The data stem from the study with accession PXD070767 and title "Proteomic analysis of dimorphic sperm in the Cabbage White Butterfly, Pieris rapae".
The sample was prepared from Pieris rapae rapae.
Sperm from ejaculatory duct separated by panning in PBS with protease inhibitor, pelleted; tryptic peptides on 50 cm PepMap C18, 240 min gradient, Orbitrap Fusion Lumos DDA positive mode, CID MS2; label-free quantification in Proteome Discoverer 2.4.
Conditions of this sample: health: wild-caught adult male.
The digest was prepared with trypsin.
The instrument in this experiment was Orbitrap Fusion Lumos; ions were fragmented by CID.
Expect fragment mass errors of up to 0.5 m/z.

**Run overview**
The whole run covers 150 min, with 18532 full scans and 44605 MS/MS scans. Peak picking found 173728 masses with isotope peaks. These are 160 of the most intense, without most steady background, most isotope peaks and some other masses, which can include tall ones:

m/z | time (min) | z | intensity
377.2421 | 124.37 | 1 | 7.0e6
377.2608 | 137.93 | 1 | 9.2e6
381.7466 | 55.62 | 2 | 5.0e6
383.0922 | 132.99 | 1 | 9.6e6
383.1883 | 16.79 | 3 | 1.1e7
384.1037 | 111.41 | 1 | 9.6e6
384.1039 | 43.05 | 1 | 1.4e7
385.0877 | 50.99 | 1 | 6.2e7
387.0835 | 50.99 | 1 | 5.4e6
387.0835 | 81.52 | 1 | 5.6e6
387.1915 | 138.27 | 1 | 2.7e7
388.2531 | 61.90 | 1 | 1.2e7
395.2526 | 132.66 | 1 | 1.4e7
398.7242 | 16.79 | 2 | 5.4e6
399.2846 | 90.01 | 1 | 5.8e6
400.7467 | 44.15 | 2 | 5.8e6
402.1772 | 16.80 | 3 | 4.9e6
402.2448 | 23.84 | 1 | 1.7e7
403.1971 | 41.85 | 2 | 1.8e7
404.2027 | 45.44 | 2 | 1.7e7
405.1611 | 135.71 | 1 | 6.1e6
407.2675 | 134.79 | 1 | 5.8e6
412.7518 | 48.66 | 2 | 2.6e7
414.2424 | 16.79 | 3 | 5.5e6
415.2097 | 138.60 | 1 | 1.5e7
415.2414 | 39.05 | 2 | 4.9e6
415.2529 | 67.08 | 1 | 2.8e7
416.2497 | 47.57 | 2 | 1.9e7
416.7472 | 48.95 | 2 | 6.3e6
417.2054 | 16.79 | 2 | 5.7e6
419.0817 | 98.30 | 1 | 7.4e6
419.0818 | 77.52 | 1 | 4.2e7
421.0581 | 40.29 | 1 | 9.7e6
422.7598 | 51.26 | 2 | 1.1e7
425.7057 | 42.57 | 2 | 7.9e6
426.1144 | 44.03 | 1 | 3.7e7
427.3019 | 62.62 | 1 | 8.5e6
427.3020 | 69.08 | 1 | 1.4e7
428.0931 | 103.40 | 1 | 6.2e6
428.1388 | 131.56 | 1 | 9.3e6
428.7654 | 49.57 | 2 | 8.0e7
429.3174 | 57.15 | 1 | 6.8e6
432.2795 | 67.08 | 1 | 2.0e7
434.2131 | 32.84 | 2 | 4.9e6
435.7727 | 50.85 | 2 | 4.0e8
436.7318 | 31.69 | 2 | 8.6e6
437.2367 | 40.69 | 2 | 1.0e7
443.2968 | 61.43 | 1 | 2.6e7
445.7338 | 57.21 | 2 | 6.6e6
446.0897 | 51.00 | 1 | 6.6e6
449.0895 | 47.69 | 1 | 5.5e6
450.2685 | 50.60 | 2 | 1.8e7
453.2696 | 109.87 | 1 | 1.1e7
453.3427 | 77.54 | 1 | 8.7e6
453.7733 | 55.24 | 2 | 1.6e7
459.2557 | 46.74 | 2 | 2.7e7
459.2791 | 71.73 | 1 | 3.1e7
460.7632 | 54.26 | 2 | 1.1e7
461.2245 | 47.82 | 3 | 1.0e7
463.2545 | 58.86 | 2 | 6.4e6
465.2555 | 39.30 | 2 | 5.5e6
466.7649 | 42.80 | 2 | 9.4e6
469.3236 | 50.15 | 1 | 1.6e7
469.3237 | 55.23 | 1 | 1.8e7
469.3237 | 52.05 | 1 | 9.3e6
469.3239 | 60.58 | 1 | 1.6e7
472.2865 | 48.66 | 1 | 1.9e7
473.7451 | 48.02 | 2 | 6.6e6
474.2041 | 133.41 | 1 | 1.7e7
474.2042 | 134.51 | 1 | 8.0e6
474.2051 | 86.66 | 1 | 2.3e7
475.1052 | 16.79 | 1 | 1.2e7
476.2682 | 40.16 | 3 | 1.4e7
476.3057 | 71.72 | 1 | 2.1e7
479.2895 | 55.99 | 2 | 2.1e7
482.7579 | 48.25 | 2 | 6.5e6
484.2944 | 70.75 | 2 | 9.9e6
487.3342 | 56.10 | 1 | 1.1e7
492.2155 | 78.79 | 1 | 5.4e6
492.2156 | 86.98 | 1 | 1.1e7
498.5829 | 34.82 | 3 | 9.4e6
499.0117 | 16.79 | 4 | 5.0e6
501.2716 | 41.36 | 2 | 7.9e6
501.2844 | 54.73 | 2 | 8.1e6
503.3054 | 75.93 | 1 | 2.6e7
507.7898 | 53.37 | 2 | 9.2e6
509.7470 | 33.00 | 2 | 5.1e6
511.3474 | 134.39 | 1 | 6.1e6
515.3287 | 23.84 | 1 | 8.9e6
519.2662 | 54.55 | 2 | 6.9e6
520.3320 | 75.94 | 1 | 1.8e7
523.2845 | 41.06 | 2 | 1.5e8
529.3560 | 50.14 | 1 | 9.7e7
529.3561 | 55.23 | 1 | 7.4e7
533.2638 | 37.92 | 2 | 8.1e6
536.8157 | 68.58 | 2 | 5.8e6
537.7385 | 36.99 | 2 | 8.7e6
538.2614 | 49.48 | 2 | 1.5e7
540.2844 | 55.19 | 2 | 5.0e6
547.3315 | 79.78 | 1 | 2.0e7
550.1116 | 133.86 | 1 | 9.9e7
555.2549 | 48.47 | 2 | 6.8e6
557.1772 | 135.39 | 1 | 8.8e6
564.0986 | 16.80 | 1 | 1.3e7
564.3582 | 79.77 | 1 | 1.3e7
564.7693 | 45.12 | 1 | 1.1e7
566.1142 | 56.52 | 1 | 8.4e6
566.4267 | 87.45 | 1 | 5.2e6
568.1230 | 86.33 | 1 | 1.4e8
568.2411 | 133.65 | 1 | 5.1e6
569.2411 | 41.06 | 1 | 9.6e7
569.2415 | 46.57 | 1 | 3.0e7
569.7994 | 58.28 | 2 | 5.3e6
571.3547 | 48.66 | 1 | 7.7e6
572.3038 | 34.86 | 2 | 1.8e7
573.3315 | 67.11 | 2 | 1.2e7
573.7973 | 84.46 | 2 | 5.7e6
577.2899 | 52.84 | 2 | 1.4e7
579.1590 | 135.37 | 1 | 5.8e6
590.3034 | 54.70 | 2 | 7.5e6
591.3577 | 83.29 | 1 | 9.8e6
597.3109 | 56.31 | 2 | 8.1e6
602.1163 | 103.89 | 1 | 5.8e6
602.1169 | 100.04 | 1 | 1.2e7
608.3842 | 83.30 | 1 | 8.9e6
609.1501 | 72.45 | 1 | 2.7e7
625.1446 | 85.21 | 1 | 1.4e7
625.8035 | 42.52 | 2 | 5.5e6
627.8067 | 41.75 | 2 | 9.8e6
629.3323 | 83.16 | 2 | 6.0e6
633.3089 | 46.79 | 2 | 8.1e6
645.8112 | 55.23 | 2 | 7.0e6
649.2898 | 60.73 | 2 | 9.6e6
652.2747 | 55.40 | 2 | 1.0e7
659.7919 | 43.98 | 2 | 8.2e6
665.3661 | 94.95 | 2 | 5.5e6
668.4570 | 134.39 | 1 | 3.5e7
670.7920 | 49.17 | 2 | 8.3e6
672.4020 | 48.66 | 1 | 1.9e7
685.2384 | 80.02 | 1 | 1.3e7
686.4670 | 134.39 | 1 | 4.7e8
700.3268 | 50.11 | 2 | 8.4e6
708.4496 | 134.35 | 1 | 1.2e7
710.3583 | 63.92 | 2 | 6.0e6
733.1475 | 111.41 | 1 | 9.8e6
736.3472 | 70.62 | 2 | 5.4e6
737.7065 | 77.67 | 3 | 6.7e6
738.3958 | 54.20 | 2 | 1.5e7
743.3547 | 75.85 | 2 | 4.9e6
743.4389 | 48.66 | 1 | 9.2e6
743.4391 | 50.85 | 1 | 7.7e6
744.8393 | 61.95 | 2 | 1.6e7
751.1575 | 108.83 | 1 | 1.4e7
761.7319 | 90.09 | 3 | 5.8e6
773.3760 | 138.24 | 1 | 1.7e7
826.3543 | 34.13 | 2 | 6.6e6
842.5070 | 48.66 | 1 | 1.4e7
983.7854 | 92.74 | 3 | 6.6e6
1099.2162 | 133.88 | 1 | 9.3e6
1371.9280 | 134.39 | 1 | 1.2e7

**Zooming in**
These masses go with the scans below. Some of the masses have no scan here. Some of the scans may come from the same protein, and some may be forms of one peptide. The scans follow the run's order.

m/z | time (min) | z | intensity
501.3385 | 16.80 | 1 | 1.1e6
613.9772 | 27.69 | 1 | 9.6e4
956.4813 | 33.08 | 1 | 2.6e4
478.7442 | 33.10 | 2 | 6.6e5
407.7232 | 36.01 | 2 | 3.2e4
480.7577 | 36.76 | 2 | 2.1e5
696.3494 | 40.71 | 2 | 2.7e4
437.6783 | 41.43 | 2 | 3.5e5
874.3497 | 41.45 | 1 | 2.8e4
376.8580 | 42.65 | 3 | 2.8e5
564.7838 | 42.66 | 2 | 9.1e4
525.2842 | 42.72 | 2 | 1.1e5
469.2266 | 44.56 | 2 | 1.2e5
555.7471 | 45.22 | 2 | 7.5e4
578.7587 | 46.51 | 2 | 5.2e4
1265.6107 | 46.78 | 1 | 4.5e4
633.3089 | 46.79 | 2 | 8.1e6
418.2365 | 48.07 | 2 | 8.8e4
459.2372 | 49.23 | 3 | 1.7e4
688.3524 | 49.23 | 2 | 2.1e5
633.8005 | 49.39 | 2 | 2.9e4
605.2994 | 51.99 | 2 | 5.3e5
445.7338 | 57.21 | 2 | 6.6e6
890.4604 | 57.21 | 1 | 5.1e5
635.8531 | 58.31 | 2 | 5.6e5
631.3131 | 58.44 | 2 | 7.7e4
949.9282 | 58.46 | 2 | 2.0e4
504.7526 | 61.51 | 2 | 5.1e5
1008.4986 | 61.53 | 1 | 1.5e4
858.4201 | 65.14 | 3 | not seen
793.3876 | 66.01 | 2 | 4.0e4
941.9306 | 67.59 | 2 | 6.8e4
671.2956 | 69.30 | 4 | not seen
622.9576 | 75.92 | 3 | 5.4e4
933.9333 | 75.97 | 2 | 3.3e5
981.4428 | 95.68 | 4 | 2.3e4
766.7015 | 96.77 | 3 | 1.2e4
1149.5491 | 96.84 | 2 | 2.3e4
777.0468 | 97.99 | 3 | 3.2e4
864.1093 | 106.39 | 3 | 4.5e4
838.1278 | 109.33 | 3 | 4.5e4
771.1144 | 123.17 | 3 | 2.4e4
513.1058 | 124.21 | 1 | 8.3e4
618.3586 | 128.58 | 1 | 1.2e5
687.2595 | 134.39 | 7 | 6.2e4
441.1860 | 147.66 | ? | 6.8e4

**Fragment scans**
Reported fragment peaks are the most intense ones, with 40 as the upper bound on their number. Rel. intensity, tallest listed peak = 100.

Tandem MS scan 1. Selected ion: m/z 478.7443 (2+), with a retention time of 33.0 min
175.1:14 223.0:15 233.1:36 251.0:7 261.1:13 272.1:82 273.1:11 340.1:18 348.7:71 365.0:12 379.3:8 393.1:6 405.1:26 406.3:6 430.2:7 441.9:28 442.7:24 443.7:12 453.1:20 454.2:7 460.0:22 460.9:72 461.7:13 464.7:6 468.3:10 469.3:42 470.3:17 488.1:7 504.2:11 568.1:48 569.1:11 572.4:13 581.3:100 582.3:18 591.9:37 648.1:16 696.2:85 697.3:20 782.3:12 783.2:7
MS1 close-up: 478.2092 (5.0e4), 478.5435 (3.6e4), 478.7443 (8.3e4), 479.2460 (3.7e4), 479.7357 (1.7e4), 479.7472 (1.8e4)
Explained peaks:
175.1 → y1 +R
453.1 → y3 +YD
568.1 → y4 +D
696.2 → y5 +K
348.7 → y5^2
405.1 → y6^2 +I
261.1 → b2 +FI
504.2 → b4 +KD
782.3 → b6 +YD
233.1 → a2
469.3 → prec-H2O^2
454.2 → y3 M+1
569.1 → y4 M+1
697.3 → y5 M+1
783.2 → b6 M+1
Best hit: FIKDYDR
Probability: 0.95
Protein: Seminal fluid protein (A0A220K8K6, Pieris rapae)

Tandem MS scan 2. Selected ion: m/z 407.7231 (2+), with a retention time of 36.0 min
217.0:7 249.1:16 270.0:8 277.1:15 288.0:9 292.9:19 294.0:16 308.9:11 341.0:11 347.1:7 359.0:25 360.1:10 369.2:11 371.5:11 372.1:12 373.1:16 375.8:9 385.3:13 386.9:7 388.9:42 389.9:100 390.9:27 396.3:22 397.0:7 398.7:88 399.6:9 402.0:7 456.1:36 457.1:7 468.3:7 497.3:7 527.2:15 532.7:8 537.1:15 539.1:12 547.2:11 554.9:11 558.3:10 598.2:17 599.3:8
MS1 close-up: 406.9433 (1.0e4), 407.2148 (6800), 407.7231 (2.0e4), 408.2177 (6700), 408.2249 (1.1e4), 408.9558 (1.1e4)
Explained peaks:
527.2 → y5
598.2 → y6 +A
217.0 → b2 +DT
288.0 → b3 +A
270.0 → b3-H2O
341.0 → b4-H2O or y3-H2O
359.0 → b4 or y3
456.1 → y4 or b5
398.7 → prec-H2O^2
599.3 → y6 M+1
Best hit: DTAAPLAR
Probability: 0.50
Other contenders: something unlisted, probability 0.50
Protein: Heat shock protein 83 (PMACD_LOCUS12766, A0A821W8T4, Pieris macdunnoughi), if the peptide is right

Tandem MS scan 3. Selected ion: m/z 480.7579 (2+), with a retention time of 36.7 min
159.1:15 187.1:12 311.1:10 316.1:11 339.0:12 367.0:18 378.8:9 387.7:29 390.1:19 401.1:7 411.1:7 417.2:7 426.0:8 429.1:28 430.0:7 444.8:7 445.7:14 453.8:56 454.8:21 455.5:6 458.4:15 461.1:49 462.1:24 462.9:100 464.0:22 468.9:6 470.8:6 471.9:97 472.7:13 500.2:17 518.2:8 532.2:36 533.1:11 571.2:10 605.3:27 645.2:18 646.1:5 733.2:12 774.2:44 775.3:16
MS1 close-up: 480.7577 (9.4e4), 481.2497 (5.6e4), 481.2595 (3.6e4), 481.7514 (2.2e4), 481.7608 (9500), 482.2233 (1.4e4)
Explained peaks:
390.1 → y3 +NTR
461.1 → y4 +A
532.2 → y5 +A
645.2 → y6 +L
774.2 → y7 +E
387.7 → y7^2
187.1 → b2 +SV
316.1 → b3 +E
429.1 → b4 +L
500.2 → b5 +A
571.2 → b6 +A
378.8 → y7-H2O^2
411.1 → b4-H2O
159.1 → a2
401.1 → a4
471.9 → prec-H2O^2
430.0 → b4 M+1
533.1 → y5 M+1
646.1 → y6 M+1
775.3 → y7 M+1
Best hit: SVELAANTR
Probability: 0.99
Protein: transketolase (PIBRA_LOCUS11003, A0A9P0TWQ9, Pieris brassicae)

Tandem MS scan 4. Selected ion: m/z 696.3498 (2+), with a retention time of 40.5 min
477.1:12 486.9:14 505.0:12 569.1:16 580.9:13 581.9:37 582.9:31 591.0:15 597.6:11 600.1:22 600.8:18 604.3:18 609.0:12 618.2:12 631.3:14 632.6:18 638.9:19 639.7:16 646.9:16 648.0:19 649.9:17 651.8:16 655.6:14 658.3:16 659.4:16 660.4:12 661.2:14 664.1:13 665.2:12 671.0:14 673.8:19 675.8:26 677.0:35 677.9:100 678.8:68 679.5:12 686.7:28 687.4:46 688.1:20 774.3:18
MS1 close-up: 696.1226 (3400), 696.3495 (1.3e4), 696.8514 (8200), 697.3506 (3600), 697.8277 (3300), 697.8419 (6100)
Explained peaks:
604.3 → y6
774.3 → y8 +GL
618.2 → b6
658.3 → b7-NH3
687.4 → prec-H2O^2
Best hit: AGQTM[Oxidation]IGLQAGSNK
Probability: 0.90
Protein: Transgelin (PIBRA_LOCUS9707, A0A9P0TKM0, Pieris brassicae)

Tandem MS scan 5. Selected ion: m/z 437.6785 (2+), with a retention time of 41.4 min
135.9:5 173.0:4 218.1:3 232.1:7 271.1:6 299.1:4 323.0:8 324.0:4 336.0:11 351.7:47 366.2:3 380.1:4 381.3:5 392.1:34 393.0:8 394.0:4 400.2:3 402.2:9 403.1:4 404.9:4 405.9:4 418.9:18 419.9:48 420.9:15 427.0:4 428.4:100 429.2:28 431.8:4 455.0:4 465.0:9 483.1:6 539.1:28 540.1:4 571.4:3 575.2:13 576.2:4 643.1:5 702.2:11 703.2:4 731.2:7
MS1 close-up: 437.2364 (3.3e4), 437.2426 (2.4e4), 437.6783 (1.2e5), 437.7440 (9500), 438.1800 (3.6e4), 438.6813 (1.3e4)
Explained peaks:
232.1 → y2 +GR
392.1 → y3 +C[Carbamidomethyl]
539.1 → y4 +F
702.2 → y5 +Y
351.7 → y5^2
173.0 → b2 +GD
336.0 → b3 +Y
483.1 → b4 +F
643.1 → b5 +C[Carbamidomethyl]
428.4 → prec-H2O^2
135.9 → Imm-Y
393.0 → y3 M+1
540.1 → y4 M+1
703.2 → y5 M+1
Best hit: GDYFC[Carbamidomethyl]GR
Probability: 0.95
Protein: Uncharacterized protein (PMACD_LOCUS8440, A0A821T5C1, Pieris macdunnoughi)

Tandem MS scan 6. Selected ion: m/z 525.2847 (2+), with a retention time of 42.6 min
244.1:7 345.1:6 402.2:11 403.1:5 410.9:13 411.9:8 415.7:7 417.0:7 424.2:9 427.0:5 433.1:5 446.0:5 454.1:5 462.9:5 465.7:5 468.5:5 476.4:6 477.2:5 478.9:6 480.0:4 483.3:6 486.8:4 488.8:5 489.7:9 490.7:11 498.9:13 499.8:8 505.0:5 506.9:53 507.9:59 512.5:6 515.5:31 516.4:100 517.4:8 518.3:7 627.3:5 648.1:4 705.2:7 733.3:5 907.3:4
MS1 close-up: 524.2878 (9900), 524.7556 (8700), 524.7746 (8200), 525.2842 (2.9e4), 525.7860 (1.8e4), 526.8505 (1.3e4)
Explained peaks:
345.1 → y3 +PTK
402.2 → y4 +G
515.5 → y5 +I
410.9 → y8^2 +AYA
907.3 → y9 +S
489.7 → y10^2 +A
648.1 → b7
705.2 → b8 +G
516.4 → prec-H2O^2
Best hit: AASAYAIGPTK
Probability: 0.98
Protein: cAMP-dependent protein kinase type II regulatory subunit (PIBRA_LOCUS5951, A0A9P0XBY5, Pieris brassicae)

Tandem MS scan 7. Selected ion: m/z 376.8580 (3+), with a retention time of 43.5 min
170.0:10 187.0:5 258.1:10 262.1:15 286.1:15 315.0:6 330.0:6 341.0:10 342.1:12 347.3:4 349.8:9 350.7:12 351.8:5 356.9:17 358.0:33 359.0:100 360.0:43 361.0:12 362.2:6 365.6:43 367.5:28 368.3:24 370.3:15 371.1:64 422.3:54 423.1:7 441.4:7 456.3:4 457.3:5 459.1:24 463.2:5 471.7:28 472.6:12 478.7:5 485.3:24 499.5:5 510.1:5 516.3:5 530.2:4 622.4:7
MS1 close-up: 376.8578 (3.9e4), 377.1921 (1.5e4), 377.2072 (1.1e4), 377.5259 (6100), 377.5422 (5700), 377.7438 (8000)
Explained peaks:
365.6 → y7^2
422.3 → y8^2 +L
471.7 → y9^2 +V
258.1 → a2
286.1 → b2 or b5^2
371.1 → prec-H2O^3
Best hit: WVLTAGHC[Carbamidomethyl]GK
Probability: 0.99
Protein: Vitamin K-dependent protein C (PIBRA_LOCUS9112, A0A9P0XF85, Pieris brassicae)

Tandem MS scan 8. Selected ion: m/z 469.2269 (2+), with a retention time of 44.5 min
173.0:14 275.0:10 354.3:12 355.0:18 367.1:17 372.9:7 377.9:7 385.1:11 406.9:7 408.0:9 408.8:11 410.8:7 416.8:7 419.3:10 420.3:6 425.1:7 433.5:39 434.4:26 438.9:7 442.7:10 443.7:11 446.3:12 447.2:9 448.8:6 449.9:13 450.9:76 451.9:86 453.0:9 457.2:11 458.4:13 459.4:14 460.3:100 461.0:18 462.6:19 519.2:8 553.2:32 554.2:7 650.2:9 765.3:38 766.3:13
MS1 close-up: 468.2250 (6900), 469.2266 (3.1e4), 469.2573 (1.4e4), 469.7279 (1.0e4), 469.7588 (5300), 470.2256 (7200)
Explained peaks:
275.0 → y3 +AGK
519.2 → y5 +MI
650.2 → y6 +M
765.3 → y7 +D
433.5 → y8^2 +T
173.0 → b2 +AT
419.3 → b4 +DM
460.3 → prec-H2O^2
766.3 → y7 M+1
Best hit: ATDMMIAGK
Probability: 0.99
Protein: Adenosylhomocysteinase (A0A220K8Q1, Pieris rapae)

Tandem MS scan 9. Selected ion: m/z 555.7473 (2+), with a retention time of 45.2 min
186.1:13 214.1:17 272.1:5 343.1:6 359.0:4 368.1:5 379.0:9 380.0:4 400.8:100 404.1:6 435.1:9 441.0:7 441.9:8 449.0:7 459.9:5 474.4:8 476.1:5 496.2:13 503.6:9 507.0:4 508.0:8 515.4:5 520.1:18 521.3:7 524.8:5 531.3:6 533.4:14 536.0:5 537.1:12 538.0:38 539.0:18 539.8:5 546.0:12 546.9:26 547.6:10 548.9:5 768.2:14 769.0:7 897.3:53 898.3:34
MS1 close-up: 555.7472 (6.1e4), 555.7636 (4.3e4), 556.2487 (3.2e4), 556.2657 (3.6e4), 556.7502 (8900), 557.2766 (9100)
Explained peaks:
272.1 → y2 +PR
435.1 → y3 +Y
768.2 → y6 +SMD
897.3 → y7 +E
449.0 → y7^2
214.1 → b2 +NV
343.1 → b3 +E
186.1 → a2
546.9 → prec-H2O^2
769.0 → y6 M+1
898.3 → y7 M+1
Best hit: NVESMDYPR
Probability: 0.95
Protein: Dihydrolipoyllysine-residue succinyltransferase component of 2-oxoglutarate dehydrogenase complex, mitochondrial (PMACD_LOCUS3317, A0A821PBA4, Pieris macdunnoughi)

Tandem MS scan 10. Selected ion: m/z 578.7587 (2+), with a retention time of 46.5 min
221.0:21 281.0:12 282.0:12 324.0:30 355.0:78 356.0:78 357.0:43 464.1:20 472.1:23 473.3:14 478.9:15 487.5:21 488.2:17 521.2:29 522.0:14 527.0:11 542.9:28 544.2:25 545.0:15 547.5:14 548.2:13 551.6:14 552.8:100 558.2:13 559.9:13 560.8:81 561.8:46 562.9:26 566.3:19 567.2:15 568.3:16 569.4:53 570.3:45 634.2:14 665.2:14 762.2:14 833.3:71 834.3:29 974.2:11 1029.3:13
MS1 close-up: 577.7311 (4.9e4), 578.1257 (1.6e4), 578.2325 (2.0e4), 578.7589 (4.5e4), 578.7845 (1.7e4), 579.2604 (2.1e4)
Explained peaks:
464.1 → y4
634.2 → y6 +GI
762.2 → y7 +Q
833.3 → y8 +A
324.0 → b2 +YC[Carbamidomethyl]
569.4 → prec-H2O^2
834.3 → y8 M+1
Best hit: YC[Carbamidomethyl]AQGIMEGK
Probability: 0.90
Protein: Uncharacterized protein (PIBRA_LOCUS1048, A0A9P0WYZ9, Pieris brassicae)

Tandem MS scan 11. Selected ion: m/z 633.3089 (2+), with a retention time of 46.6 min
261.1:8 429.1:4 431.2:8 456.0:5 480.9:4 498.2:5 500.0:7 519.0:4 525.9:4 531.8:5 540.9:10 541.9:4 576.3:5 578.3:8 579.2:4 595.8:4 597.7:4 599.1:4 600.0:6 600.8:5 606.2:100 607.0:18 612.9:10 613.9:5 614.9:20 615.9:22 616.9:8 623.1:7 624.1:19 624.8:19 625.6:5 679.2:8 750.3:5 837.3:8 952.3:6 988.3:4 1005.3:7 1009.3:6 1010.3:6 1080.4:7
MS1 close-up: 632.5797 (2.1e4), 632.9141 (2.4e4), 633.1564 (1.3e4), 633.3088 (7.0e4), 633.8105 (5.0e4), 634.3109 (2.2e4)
Explained peaks:
261.1 → y2 +NK
431.2 → y4 +GI
578.3 → y5 +F
679.2 → y6 +T
750.3 → y7 +A
837.3 → y8 +S
952.3 → y9 +D
1009.3 → y10 +G
1080.4 → y11 +A
540.9 → y11^2
597.7 → y12^2 +N
429.1 → b5
1005.3 → b11
498.2 → b6-H2O
988.3 → b11-NH3
624.1 → prec-H2O^2
579.2 → y5 M+1
Best hit: ANAGDSATFGINK
Probability: 0.99
Protein: Seminal fluid protein (A0A220K8K6, Pieris rapae)

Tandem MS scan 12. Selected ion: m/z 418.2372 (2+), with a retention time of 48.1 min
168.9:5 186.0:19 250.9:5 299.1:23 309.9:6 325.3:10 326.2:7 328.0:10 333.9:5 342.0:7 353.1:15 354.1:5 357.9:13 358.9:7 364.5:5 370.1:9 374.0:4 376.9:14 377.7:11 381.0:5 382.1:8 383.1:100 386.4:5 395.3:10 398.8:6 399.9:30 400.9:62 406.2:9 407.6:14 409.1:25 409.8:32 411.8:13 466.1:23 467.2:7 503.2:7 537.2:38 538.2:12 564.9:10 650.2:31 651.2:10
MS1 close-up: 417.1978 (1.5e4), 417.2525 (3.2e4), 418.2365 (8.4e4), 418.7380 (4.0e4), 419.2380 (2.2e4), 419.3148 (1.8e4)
Explained peaks:
395.3 → y3 +FTK
466.1 → y4 +A
537.2 → y5 +A
650.2 → y6 +L
383.1 → y7^2 +N
186.0 → b2 +AN
299.1 → b3 +L
370.1 → b4 +A
168.9 → b2-NH3
353.1 → b4-NH3
409.1 → prec-H2O^2
354.1 → b4-NH3 M+1
467.2 → y4 M+1
538.2 → y5 M+1
651.2 → y6 M+1
Best hit: ANLAAFTK
Probability: 0.99
Protein: Dihydrolipoyllysine-residue succinyltransferase component of 2-oxoglutarate dehydrogenase complex, mitochondrial (PMACD_LOCUS3317, A0A821PBA4, Pieris macdunnoughi)

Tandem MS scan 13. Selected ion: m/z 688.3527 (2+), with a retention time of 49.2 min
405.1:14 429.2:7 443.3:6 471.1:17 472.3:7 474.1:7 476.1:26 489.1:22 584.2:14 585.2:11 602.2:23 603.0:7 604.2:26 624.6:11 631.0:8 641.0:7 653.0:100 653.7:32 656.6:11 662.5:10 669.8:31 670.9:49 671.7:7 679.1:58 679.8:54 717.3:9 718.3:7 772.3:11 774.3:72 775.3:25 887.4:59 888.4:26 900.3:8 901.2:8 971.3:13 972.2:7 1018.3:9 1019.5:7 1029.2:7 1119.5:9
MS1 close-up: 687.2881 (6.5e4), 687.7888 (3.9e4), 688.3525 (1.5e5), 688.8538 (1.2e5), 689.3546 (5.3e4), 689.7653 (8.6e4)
Compared with scan 4, this peptide measures about 15.99 Da lighter. Shared peaks include that scan's y6 and y8. Shifted by that mass: that scan's b6 to 602.2.
Explained peaks:
405.1 → y4
476.1 → y5 +A
604.2 → y6 +Q
717.3 → y7 +L
774.3 → y8 +G
887.4 → y9 +I
1018.3 → y10 +M
1119.5 → y11 +T
624.6 → y12^2 +Q
653.0 → y13^2 +G
489.1 → b5
602.2 → b6 +I
772.3 → b8 +GL
900.3 → b9 +Q
971.3 → b10 +A
471.1 → b5-H2O
584.2 → b6-H2O
679.1 → prec-H2O^2
472.3 → b5-H2O M+1
775.3 → y8 M+1
888.4 → y9 M+1
972.2 → b10 M+1
1019.5 → y10 M+1
Best hit: AGQTMIGLQAGSNK
Probability: 0.99
Protein: Transgelin (PIBRA_LOCUS9707, A0A9P0TKM0, Pieris brassicae)

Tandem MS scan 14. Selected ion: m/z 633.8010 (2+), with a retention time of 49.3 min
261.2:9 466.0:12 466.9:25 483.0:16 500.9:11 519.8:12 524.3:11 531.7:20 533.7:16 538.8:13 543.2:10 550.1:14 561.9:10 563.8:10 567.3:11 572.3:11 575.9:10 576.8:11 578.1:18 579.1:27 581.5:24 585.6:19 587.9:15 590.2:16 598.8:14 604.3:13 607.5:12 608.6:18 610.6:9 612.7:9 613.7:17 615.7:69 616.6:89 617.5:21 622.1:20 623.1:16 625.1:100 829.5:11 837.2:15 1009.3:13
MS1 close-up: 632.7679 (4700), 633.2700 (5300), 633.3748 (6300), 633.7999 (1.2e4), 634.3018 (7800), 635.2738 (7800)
Relative to scan 11, the neutral mass is about 0.98 Da heavier. Recurring here: scan 11's y2, y5, y8 and y10.
Explained peaks:
261.2 → y2 +NK
578.1 → y5 +FGI
837.2 → y8 +SAT
1009.3 → y10 +GD
587.9 → b7
Best hit: AN[Deamidated]AGDSATFGINK
Probability: 0.95
Protein: Seminal fluid protein (A0A220K8K6, Pieris rapae)

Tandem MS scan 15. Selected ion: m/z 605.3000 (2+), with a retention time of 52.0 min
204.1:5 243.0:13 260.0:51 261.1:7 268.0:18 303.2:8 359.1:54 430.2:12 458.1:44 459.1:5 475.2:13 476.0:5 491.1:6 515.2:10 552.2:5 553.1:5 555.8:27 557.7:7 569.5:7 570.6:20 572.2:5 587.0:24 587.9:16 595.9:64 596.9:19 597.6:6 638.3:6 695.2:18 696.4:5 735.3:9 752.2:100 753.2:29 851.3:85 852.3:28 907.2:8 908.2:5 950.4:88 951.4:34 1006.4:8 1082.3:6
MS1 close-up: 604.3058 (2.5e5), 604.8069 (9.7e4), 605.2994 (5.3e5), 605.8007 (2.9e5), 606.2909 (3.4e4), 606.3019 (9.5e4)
Explained peaks:
204.1 → y2 +GK
303.2 → y3 +V
475.2 → y5 +GD
638.3 → y6 +Y
695.2 → y7 +G
752.2 → y8 +G
851.3 → y9 +V
950.4 → y10 +V
555.8 → y11^2 +C[Carbamidomethyl]
260.0 → b2 +VC[Carbamidomethyl]
359.1 → b3 +V
458.1 → b4 +V
515.2 → b5 +G
572.2 → b6 +G
735.3 → b7 +Y
907.2 → b9 +GD
1006.4 → b10 +V
243.0 → b2-NH3
430.2 → a4
595.9 → prec-H2O^2
459.1 → b4 M+1
696.4 → y7 M+1
753.2 → y8 M+1
852.3 → y9 M+1
908.2 → b9 M+1
951.4 → y10 M+1
Best hit: VC[Carbamidomethyl]VVGGYGDVGK
Probability: 0.99
Protein: Adenosylhomocysteinase (A0A220K8Q1, Pieris rapae)

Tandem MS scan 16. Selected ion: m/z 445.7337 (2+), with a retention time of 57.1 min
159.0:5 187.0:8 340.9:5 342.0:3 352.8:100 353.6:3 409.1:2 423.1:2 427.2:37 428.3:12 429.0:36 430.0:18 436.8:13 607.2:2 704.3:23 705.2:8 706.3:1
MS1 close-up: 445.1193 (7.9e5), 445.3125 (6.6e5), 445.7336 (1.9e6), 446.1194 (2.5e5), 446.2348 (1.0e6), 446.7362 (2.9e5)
Explained peaks:
423.1 → y3 +FEK
607.2 → y5 +AL
704.3 → y6 +P
352.8 → y6^2
187.0 → b2 +DA
159.0 → a2
436.8 → prec-H2O^2
705.2 → y6 M+1
Best hit: DAPALFEK
Probability: 0.90
Protein: Seminal fluid protein (A0A220K8K6, Pieris rapae)

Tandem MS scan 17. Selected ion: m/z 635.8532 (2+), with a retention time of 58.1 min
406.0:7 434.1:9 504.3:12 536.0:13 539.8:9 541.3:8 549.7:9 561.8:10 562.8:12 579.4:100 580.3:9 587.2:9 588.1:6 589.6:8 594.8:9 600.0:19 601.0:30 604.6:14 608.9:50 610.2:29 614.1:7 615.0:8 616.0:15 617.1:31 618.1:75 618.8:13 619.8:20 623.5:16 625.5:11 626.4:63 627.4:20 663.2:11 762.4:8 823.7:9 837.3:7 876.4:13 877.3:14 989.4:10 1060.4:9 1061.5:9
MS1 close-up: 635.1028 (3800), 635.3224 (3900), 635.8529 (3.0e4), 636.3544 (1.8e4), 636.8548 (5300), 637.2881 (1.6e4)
Explained peaks:
434.1 → y4
663.2 → y6 +ND
762.4 → y7 +V
876.4 → y8 +N
989.4 → y9 +I
1060.4 → y10 +A
579.4 → y11^2 +P
837.3 → b8
626.4 → prec-H2O^2
Best hit: LPAINVNDSVTK
Probability: 0.99
Protein: Adenosylhomocysteinase (A0A220K8Q1, Pieris rapae)

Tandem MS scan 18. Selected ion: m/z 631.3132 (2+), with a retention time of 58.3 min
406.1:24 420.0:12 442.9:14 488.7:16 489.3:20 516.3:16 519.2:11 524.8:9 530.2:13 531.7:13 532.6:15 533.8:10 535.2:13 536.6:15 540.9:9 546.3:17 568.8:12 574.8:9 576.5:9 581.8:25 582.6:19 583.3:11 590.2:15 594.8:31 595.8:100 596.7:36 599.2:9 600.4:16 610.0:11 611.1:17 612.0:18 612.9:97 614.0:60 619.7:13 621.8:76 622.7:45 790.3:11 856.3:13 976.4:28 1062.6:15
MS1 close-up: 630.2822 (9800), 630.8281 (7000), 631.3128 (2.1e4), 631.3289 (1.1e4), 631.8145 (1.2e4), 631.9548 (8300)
Explained peaks:
406.1 → y4
519.2 → y5 +I
976.4 → y9
488.7 → y9^2
546.3 → y10^2 +D
574.8 → y11^2 +G
856.3 → b8
621.8 → prec-H2O^2
Best hit: LGDPTQMISGSR
Probability: 0.90
Protein: Dihydrolipoyllysine-residue succinyltransferase component of 2-oxoglutarate dehydrogenase complex, mitochondrial (PMACD_LOCUS3317, A0A821PBA4, Pieris macdunnoughi)

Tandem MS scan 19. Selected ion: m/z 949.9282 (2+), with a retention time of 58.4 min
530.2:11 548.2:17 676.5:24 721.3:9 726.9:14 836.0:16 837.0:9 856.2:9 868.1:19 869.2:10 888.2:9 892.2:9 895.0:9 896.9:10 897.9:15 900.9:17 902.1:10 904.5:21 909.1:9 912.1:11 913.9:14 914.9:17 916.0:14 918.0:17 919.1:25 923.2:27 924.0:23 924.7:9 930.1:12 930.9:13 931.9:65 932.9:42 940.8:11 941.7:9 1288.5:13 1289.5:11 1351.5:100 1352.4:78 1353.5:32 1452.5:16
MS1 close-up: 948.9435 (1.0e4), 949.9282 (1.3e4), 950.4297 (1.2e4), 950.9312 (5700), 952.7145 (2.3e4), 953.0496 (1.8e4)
Explained peaks:
1351.5 → y11
1452.5 → y12 +T
726.9 → y12^2
548.2 → b5
1288.5 → b11
530.2 → b5-H2O
940.8 → prec-H2O^2
1289.5 → b11 M+1
1352.4 → y11 M+1
Best hit: FADLTPEEQEQM[Oxidation]M[Oxidation]GLK
Probability: 0.90
Protein: Seminal fluid protein (A0A220K8K6, Pieris rapae)

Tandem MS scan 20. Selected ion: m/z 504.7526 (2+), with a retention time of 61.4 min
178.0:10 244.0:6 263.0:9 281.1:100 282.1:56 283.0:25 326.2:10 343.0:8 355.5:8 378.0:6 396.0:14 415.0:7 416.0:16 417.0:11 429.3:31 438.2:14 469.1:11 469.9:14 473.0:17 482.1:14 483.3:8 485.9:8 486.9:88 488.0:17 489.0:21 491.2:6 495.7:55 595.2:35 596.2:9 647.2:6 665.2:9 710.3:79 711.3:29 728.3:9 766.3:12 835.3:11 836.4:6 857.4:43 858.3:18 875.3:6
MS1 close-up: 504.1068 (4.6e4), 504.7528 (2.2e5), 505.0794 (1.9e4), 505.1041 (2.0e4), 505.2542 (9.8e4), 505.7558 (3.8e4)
Explained peaks:
281.1 → y2 +FD
396.0 → y3 +D
665.2 → y5 +RI
766.3 → y6 +T
728.3 → b6
875.3 → b7 +F
438.2 → b7^2
263.0 → y2-H2O
378.0 → y3-H2O
491.2 → y4-H2O
647.2 → y5-H2O
326.2 → b3-H2O
482.1 → b4-H2O
595.2 → b5-H2O
710.3 → b6-H2O
857.4 → b7-H2O
495.7 → prec-H2O^2
596.2 → b5-H2O M+1
711.3 → b6-H2O M+1
858.3 → b7-H2O M+1
Best hit: EITRIDFD
Probability: 0.99
Protein: Vitamin K-dependent protein C (PIBRA_LOCUS9112, A0A9P0XF85, Pieris brassicae)

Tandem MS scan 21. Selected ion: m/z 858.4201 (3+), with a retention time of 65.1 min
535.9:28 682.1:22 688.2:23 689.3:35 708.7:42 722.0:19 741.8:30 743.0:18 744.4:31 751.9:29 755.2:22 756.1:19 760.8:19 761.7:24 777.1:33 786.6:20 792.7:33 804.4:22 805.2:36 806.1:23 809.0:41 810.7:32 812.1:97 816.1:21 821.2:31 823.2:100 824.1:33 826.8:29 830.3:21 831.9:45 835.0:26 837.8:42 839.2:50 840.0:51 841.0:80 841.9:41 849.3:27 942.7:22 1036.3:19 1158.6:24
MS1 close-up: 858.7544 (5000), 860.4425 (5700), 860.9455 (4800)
Explained peaks: no ion series assigned
Best hit: no reliable match

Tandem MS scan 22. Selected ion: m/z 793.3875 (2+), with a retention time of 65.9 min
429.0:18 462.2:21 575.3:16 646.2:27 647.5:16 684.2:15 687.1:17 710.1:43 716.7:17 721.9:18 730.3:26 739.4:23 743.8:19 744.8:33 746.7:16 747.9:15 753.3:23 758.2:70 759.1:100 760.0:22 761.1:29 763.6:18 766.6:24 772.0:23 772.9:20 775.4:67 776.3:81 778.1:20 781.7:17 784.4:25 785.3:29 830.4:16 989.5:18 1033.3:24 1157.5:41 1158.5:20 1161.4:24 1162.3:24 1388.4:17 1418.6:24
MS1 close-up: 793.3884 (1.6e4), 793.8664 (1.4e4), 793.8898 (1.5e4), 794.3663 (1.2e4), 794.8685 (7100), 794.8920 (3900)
Explained peaks:
462.2 → y4
575.3 → y5 +L
646.2 → y6 +A
759.1 → y7 +L
830.4 → y8 +A
1157.5 → y11 +PDD
743.8 → y14^2 +VDD
429.0 → b4
784.4 → prec-H2O^2
760.0 → y7 M+1
1158.5 → y11 M+1
Best hit: VVDDPDDALALDTAR
Probability: 0.99
Protein: a variant or close relative of Heat shock protein 83 (PMACD_LOCUS12766, A0A821W8T4, Pieris macdunnoughi)

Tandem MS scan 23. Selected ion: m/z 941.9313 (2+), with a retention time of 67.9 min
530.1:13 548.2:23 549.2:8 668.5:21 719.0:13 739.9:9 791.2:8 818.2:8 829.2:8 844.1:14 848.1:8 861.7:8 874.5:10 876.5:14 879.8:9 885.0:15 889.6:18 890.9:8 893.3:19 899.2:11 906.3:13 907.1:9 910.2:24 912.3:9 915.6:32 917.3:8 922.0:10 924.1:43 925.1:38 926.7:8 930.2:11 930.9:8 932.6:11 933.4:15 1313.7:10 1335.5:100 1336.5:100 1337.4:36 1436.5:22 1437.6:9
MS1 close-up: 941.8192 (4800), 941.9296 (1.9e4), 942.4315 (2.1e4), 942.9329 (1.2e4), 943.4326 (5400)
Explained peaks:
1335.5 → y11
668.5 → y11^2
1436.5 → y12 +T
719.0 → y12^2
548.2 → b5
530.1 → b5-H2O
549.2 → b5 M+1
1336.5 → y11 M+1
1437.6 → y12 M+1
Best hit: FADLTPEEQEQM[Oxidation]MGLK
Probability: 0.35
Other contenders: FADLTPEEQEQMM[Oxidation]GLK, probability 0.25; something unlisted, probability 0.40
The doubt is over which residue is modified.
Protein: Seminal fluid protein (A0A220K8K6, Pieris rapae), if the peptide is right

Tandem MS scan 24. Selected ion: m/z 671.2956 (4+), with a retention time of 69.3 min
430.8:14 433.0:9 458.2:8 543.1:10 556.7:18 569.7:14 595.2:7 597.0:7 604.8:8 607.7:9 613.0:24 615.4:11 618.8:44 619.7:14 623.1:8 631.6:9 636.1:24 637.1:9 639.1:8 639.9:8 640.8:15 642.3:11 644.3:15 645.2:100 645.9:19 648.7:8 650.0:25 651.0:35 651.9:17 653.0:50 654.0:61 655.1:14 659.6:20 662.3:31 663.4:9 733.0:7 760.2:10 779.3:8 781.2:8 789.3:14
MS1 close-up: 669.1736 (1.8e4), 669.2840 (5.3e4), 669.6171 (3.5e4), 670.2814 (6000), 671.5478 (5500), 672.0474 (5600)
Explained peaks: no ion series assigned
Best hit: unknown

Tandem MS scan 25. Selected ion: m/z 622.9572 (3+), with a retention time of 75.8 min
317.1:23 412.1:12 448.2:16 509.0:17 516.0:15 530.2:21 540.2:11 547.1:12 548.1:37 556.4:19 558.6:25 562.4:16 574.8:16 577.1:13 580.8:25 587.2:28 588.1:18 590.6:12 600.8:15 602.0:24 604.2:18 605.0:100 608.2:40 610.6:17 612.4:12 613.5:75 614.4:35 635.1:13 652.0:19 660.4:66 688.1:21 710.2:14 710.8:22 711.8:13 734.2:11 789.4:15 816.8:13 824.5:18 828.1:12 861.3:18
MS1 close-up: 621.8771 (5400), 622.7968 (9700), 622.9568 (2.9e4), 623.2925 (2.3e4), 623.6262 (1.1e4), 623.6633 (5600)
Explained peaks:
317.1 → y3 +GLK
448.2 → y4 +M
547.1 → y9^2
660.4 → y11^2 +PE
548.1 → b5
580.8 → b10^2
710.2 → b12^2 +QM
530.2 → b5-H2O
Best hit: FADLTPEEQEQMMGLK
Probability: 0.90
Protein: Seminal fluid protein (A0A220K8K6, Pieris rapae)

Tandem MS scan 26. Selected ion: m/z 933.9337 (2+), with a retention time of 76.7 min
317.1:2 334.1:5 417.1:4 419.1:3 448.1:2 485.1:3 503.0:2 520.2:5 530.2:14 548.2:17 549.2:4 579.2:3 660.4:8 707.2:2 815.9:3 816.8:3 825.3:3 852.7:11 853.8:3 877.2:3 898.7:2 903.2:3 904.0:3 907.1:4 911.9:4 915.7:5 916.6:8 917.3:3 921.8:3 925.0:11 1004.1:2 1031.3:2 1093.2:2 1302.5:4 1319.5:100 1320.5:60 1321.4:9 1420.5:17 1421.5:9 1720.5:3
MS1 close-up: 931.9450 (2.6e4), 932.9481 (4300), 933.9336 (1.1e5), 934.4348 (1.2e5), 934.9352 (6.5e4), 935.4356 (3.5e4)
Same neutral mass as scan 25, at another charge. Shared peaks include that scan's b5, y3, y4 and y11^2.
Explained peaks:
317.1 → y3 +GLK
448.1 → y4 +M
579.2 → y5 +M
707.2 → y6 +Q
1093.2 → y9 +EQE
1319.5 → y11 +PE
660.4 → y11^2
1420.5 → y12 +T
825.3 → y14^2 +DL
334.1 → b3 +FAD
548.2 → b5 +LT
903.2 → b8 +PEE
1031.3 → b9 +Q
1720.5 → b15
1302.5 → y11-NH3
815.9 → y14-H2O^2
530.2 → b5-H2O
419.1 → a4
520.2 → a5
925.0 → prec-H2O^2
549.2 → b5 M+1
1320.5 → y11 M+1
1421.5 → y12 M+1
Best hit: FADLTPEEQEQMMGLK
Probability: 0.99
Protein: Seminal fluid protein (A0A220K8K6, Pieris rapae)

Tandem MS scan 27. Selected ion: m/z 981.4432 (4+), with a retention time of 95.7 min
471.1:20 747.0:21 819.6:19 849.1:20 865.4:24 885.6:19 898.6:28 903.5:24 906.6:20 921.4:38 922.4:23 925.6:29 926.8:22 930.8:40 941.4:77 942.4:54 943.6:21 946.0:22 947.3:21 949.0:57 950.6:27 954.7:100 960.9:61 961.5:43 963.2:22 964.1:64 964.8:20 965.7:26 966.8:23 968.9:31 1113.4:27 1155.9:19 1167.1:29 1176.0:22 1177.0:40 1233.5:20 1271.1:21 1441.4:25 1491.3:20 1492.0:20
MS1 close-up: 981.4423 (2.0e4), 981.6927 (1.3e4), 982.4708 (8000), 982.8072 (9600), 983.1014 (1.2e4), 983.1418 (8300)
Explained peaks:
941.4 → y9
1271.1 → y24^2
954.7 → b19^2
960.9 → b28^3
1491.3 → b29^2 +T
1176.0 → b35^3
1113.4 → y11 or b22^2
942.4 → y9 M+1
Best hit: DAC[Carbamidomethyl]QGDSGGPAVHEDKLLGMVSFGYGC[Carbamidomethyl]ATPGSFGVYSK selected as M+1
Probability: 0.90
Protein: Vitamin K-dependent protein C (PIBRA_LOCUS9112, A0A9P0XF85, Pieris brassicae)

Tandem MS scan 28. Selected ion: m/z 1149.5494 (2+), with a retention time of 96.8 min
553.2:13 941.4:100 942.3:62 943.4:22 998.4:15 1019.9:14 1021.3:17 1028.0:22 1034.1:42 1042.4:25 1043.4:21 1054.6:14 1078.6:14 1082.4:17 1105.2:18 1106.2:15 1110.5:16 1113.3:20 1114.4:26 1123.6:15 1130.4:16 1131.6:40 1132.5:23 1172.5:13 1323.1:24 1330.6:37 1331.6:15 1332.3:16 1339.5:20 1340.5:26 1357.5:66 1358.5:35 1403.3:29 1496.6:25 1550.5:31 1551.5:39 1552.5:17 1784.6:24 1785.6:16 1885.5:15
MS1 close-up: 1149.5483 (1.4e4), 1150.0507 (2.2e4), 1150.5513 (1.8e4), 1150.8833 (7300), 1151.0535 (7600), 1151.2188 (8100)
Explained peaks:
553.2 → y5
941.4 → y9
1042.4 → y10 +T
1113.3 → y11 +A
1330.6 → y13 +GC[Carbamidomethyl]
1550.5 → y15 +GY
1784.6 → y17 +SF
1357.5 → b13
1339.5 → b13-H2O
942.3 → y9 M+1
1331.6 → y13 M+1
1358.5 → b13 M+1
1785.6 → y17 M+1
Best hit: LLGMVSFGYGC[Carbamidomethyl]ATPGSFGVYSK
Probability: 0.90
Protein: Vitamin K-dependent protein C (PIBRA_LOCUS9112, A0A9P0XF85, Pieris brassicae)

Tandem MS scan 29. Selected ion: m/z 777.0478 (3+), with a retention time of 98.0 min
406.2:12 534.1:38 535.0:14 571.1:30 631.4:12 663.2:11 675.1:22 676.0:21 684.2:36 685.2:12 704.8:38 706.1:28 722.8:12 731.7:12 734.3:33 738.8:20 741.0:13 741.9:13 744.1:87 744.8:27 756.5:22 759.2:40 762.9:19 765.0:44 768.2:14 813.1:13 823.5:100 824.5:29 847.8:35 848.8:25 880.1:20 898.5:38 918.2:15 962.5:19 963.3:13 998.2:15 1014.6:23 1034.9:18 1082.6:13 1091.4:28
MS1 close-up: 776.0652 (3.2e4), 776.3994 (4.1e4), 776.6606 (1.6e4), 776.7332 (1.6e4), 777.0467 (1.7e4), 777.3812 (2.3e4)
Explained peaks:
534.1 → y5
706.1 → y7 +AT
734.3 → b12^2
762.9 → b13^2 +G
847.8 → b15^2 +VA
898.5 → b16^2 +T
998.2 → b19^2 +GAA
918.2 → b17-H2O^2
406.2 → y3 or b3
962.5 → y18^2 or b18^2
535.0 → y5 M+1
Best hit: YIEC[Carbamidomethyl]FIAEQTLVGVATGAAC[Carbamidomethyl]R
Probability: 0.60
Other contenders: something unlisted, probability 0.40
Protein: transketolase (PIBRA_LOCUS11003, A0A9P0TWQ9, Pieris brassicae), if the peptide is right

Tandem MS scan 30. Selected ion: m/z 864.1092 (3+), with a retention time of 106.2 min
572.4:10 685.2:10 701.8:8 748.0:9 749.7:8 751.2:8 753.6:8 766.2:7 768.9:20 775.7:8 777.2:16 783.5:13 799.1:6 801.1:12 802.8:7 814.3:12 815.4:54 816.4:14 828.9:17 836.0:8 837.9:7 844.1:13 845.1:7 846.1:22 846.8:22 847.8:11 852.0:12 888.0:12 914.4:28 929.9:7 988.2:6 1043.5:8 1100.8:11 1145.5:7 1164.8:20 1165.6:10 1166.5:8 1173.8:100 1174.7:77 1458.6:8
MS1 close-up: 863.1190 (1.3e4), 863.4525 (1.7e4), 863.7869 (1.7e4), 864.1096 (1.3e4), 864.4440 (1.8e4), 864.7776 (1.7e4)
Explained peaks:
1145.5 → y10
801.1 → y14^2
1173.8 → y21^2
815.4 → y22^3 +P
802.8 → b15^2
852.0 → b16^2 +V
1164.8 → y21-H2O^2
1043.5 → b19-H2O^2
914.4 → y16-NH3^2 or y16-H2O^2
Best hit: FPPGEAFEDVLKDGTVLC[Carbamidomethyl]QLINK
Probability: 0.90
Protein: Transgelin (PIBRA_LOCUS9707, A0A9P0TKM0, Pieris brassicae)

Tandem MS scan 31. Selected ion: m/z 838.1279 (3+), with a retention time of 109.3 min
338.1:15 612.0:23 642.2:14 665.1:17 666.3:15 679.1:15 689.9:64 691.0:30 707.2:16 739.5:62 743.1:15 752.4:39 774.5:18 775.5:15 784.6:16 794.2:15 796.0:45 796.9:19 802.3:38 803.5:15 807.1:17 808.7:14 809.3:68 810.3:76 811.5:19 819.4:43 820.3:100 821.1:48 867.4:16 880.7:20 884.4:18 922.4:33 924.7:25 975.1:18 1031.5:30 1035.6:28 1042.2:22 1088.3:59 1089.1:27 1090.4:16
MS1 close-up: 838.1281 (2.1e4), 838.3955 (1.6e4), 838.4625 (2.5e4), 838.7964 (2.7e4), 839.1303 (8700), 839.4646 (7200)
Explained peaks:
338.1 → y2 +YR
752.4 → y6
809.3 → y7 +G
922.4 → y8 +I
1035.6 → y9 +I
884.4 → b9
689.9 → b14^2
739.5 → b15^2 +V
796.0 → b16^2 +I
924.7 → b19^2 +IGS
1031.5 → b21^2 +DV
1088.3 → b22^2 +I
867.4 → b9-NH3
Best hit: ASANALLDQPVLNAVIIGSDVIYR
Probability: 0.90
Protein: Dihydrolipoyllysine-residue succinyltransferase component of 2-oxoglutarate dehydrogenase complex, mitochondrial (PMACD_LOCUS3317, A0A821PBA4, Pieris macdunnoughi)

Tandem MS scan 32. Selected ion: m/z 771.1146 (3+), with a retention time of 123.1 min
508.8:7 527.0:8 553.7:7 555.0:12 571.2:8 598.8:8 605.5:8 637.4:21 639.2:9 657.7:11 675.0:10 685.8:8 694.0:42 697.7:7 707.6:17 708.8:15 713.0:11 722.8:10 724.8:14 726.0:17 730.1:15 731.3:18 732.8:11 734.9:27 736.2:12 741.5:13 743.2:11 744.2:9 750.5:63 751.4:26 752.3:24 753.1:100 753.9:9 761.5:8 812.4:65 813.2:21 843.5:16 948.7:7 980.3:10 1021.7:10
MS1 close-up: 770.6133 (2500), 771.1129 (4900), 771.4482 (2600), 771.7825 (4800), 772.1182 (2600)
Explained peaks:
812.4 → y8
843.5 → y16^2
637.4 → b13^2
694.0 → b14^2 +L
750.5 → b15^2 +L
948.7 → b19^2
1021.7 → y10-NH3
813.2 → y8 M+1
Best hit: VAAATLVQGYVAELLPSVLAGLR
Probability: 0.60
Other contenders: something unlisted, probability 0.40
Protein: Radial spoke head protein 3 homolog (PMACD_LOCUS844, A0A821LNM7, Pieris macdunnoughi), if the peptide is right

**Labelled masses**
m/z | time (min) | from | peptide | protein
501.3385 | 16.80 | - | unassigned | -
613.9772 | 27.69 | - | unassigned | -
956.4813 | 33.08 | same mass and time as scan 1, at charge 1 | FIKDYDR | Seminal fluid protein (A0A220K8K6)
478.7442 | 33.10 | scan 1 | FIKDYDR | Seminal fluid protein (A0A220K8K6)
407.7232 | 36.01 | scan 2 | DTAAPLAR (only a guess) | Heat shock protein 83 (A0A821W8T4), if the peptide is right
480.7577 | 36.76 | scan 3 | SVELAANTR | transketolase (A0A9P0TWQ9)
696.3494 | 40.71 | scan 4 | AGQTM[Oxidation]IGLQAGSNK | Transgelin (A0A9P0TKM0)
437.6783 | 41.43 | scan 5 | GDYFC[Carbamidomethyl]GR | Uncharacterized protein (A0A821T5C1)
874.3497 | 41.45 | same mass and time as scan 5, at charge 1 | GDYFC[Carbamidomethyl]GR | Uncharacterized protein (A0A821T5C1)
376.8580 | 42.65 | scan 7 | WVLTAGHC[Carbamidomethyl]GK | Vitamin K-dependent protein C (A0A9P0XF85)
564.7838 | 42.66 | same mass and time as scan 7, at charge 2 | WVLTAGHC[Carbamidomethyl]GK | Vitamin K-dependent protein C (A0A9P0XF85)
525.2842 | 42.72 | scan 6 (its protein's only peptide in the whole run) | AASAYAIGPTK | cAMP-dependent protein kinase type II regulatory subunit (A0A9P0XBY5) (rests on one peptide)
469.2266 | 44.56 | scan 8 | ATDMMIAGK | Adenosylhomocysteinase (A0A220K8Q1)
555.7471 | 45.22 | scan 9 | NVESMDYPR | Dihydrolipoyllysine-residue succinyltransferase component of 2-oxoglutarate dehydrogenase complex, mitochondrial (A0A821PBA4)
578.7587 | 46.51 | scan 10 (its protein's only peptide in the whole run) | YC[Carbamidomethyl]AQGIMEGK | Uncharacterized protein (A0A9P0WYZ9) (rests on one peptide)
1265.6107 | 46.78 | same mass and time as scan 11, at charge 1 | ANAGDSATFGINK | Seminal fluid protein (A0A220K8K6)
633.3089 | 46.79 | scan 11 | ANAGDSATFGINK | Seminal fluid protein (A0A220K8K6)
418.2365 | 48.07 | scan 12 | ANLAAFTK | Dihydrolipoyllysine-residue succinyltransferase component of 2-oxoglutarate dehydrogenase complex, mitochondrial (A0A821PBA4)
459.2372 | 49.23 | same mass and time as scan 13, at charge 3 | AGQTMIGLQAGSNK | Transgelin (A0A9P0TKM0)
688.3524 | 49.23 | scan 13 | AGQTMIGLQAGSNK | Transgelin (A0A9P0TKM0)
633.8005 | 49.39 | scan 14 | AN[Deamidated]AGDSATFGINK | Seminal fluid protein (A0A220K8K6)
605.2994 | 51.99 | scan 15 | VC[Carbamidomethyl]VVGGYGDVGK | Adenosylhomocysteinase (A0A220K8Q1)
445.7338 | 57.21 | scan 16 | DAPALFEK | Seminal fluid protein (A0A220K8K6)
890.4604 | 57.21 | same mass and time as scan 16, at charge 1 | DAPALFEK | Seminal fluid protein (A0A220K8K6)
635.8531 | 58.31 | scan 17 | LPAINVNDSVTK | Adenosylhomocysteinase (A0A220K8Q1)
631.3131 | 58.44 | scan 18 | LGDPTQMISGSR | Dihydrolipoyllysine-residue succinyltransferase component of 2-oxoglutarate dehydrogenase complex, mitochondrial (A0A821PBA4)
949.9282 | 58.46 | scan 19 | FADLTPEEQEQM[Oxidation]M[Oxidation]GLK | Seminal fluid protein (A0A220K8K6)
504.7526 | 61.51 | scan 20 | EITRIDFD | Vitamin K-dependent protein C (A0A9P0XF85)
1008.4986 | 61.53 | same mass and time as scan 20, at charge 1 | EITRIDFD | Vitamin K-dependent protein C (A0A9P0XF85)
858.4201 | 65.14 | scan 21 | unassigned | -
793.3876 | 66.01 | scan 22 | VVDDPDDALALDTAR | a variant or close relative of Heat shock protein 83 (A0A821W8T4)
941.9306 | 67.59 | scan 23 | FADLTPEEQEQM[Oxidation]MGLK (only a guess) | Seminal fluid protein (A0A220K8K6), if the peptide is right
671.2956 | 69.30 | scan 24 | unassigned | -
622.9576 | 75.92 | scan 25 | FADLTPEEQEQMMGLK | Seminal fluid protein (A0A220K8K6)
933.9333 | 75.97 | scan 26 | FADLTPEEQEQMMGLK | Seminal fluid protein (A0A220K8K6)
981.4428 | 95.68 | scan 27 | DAC[Carbamidomethyl]QGDSGGPAVHEDKLLGMVSFGYGC[Carbamidomethyl]ATPGSFGVYSK selected as M+1 | Vitamin K-dependent protein C (A0A9P0XF85)
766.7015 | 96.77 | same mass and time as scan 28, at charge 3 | LLGMVSFGYGC[Carbamidomethyl]ATPGSFGVYSK | Vitamin K-dependent protein C (A0A9P0XF85)
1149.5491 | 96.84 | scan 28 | LLGMVSFGYGC[Carbamidomethyl]ATPGSFGVYSK | Vitamin K-dependent protein C (A0A9P0XF85)
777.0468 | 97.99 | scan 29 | YIEC[Carbamidomethyl]FIAEQTLVGVATGAAC[Carbamidomethyl]R (uncertain) | transketolase (A0A9P0TWQ9), if the peptide is right
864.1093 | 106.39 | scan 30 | FPPGEAFEDVLKDGTVLC[Carbamidomethyl]QLINK | Transgelin (A0A9P0TKM0)
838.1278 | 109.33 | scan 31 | ASANALLDQPVLNAVIIGSDVIYR | Dihydrolipoyllysine-residue succinyltransferase component of 2-oxoglutarate dehydrogenase complex, mitochondrial (A0A821PBA4)
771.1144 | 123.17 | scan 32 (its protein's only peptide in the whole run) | VAAATLVQGYVAELLPSVLAGLR (uncertain) | Radial spoke head protein 3 homolog (A0A821LNM7), if the peptide is right (rests on one peptide)
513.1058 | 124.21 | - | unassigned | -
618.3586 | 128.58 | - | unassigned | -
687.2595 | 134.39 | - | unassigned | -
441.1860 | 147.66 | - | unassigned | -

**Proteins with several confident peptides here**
- Scans 1, 11, 14, 16, 19, 25 and 26: 4 peptides of Seminal fluid protein (A0A220K8K6, Pieris rapae). These scans cover residues 35-49 and 74-102 of its 110 residues. Scan 23 may belong here too.
- Scans 4, 13 and 30: 2 peptides of Transgelin (PIBRA_LOCUS9707, A0A9P0TKM0, Pieris brassicae). These scans cover residues 58-80 and 175-188 of its 207 residues.
- Scans 7, 20, 27 and 28: 4 peptides of Vitamin K-dependent protein C (PIBRA_LOCUS9112, A0A9P0XF85, Pieris brassicae). These scans cover residues 158-167, 298-335 and 345-352 of its 352 residues.
- Scans 8, 15 and 17: 3 peptides of Adenosylhomocysteinase (A0A220K8Q1, Pieris rapae). These scans cover residues 174-185 and 205-225 of its 430 residues.
- Scans 9, 12, 18 and 31: 4 peptides of Dihydrolipoyllysine-residue succinyltransferase component of 2-oxoglutarate dehydrogenase complex, mitochondrial (PMACD_LOCUS3317, A0A821PBA4, Pieris macdunnoughi). These scans cover residues 204-215, 260-267, 282-305 and 327-335 of its 446 residues.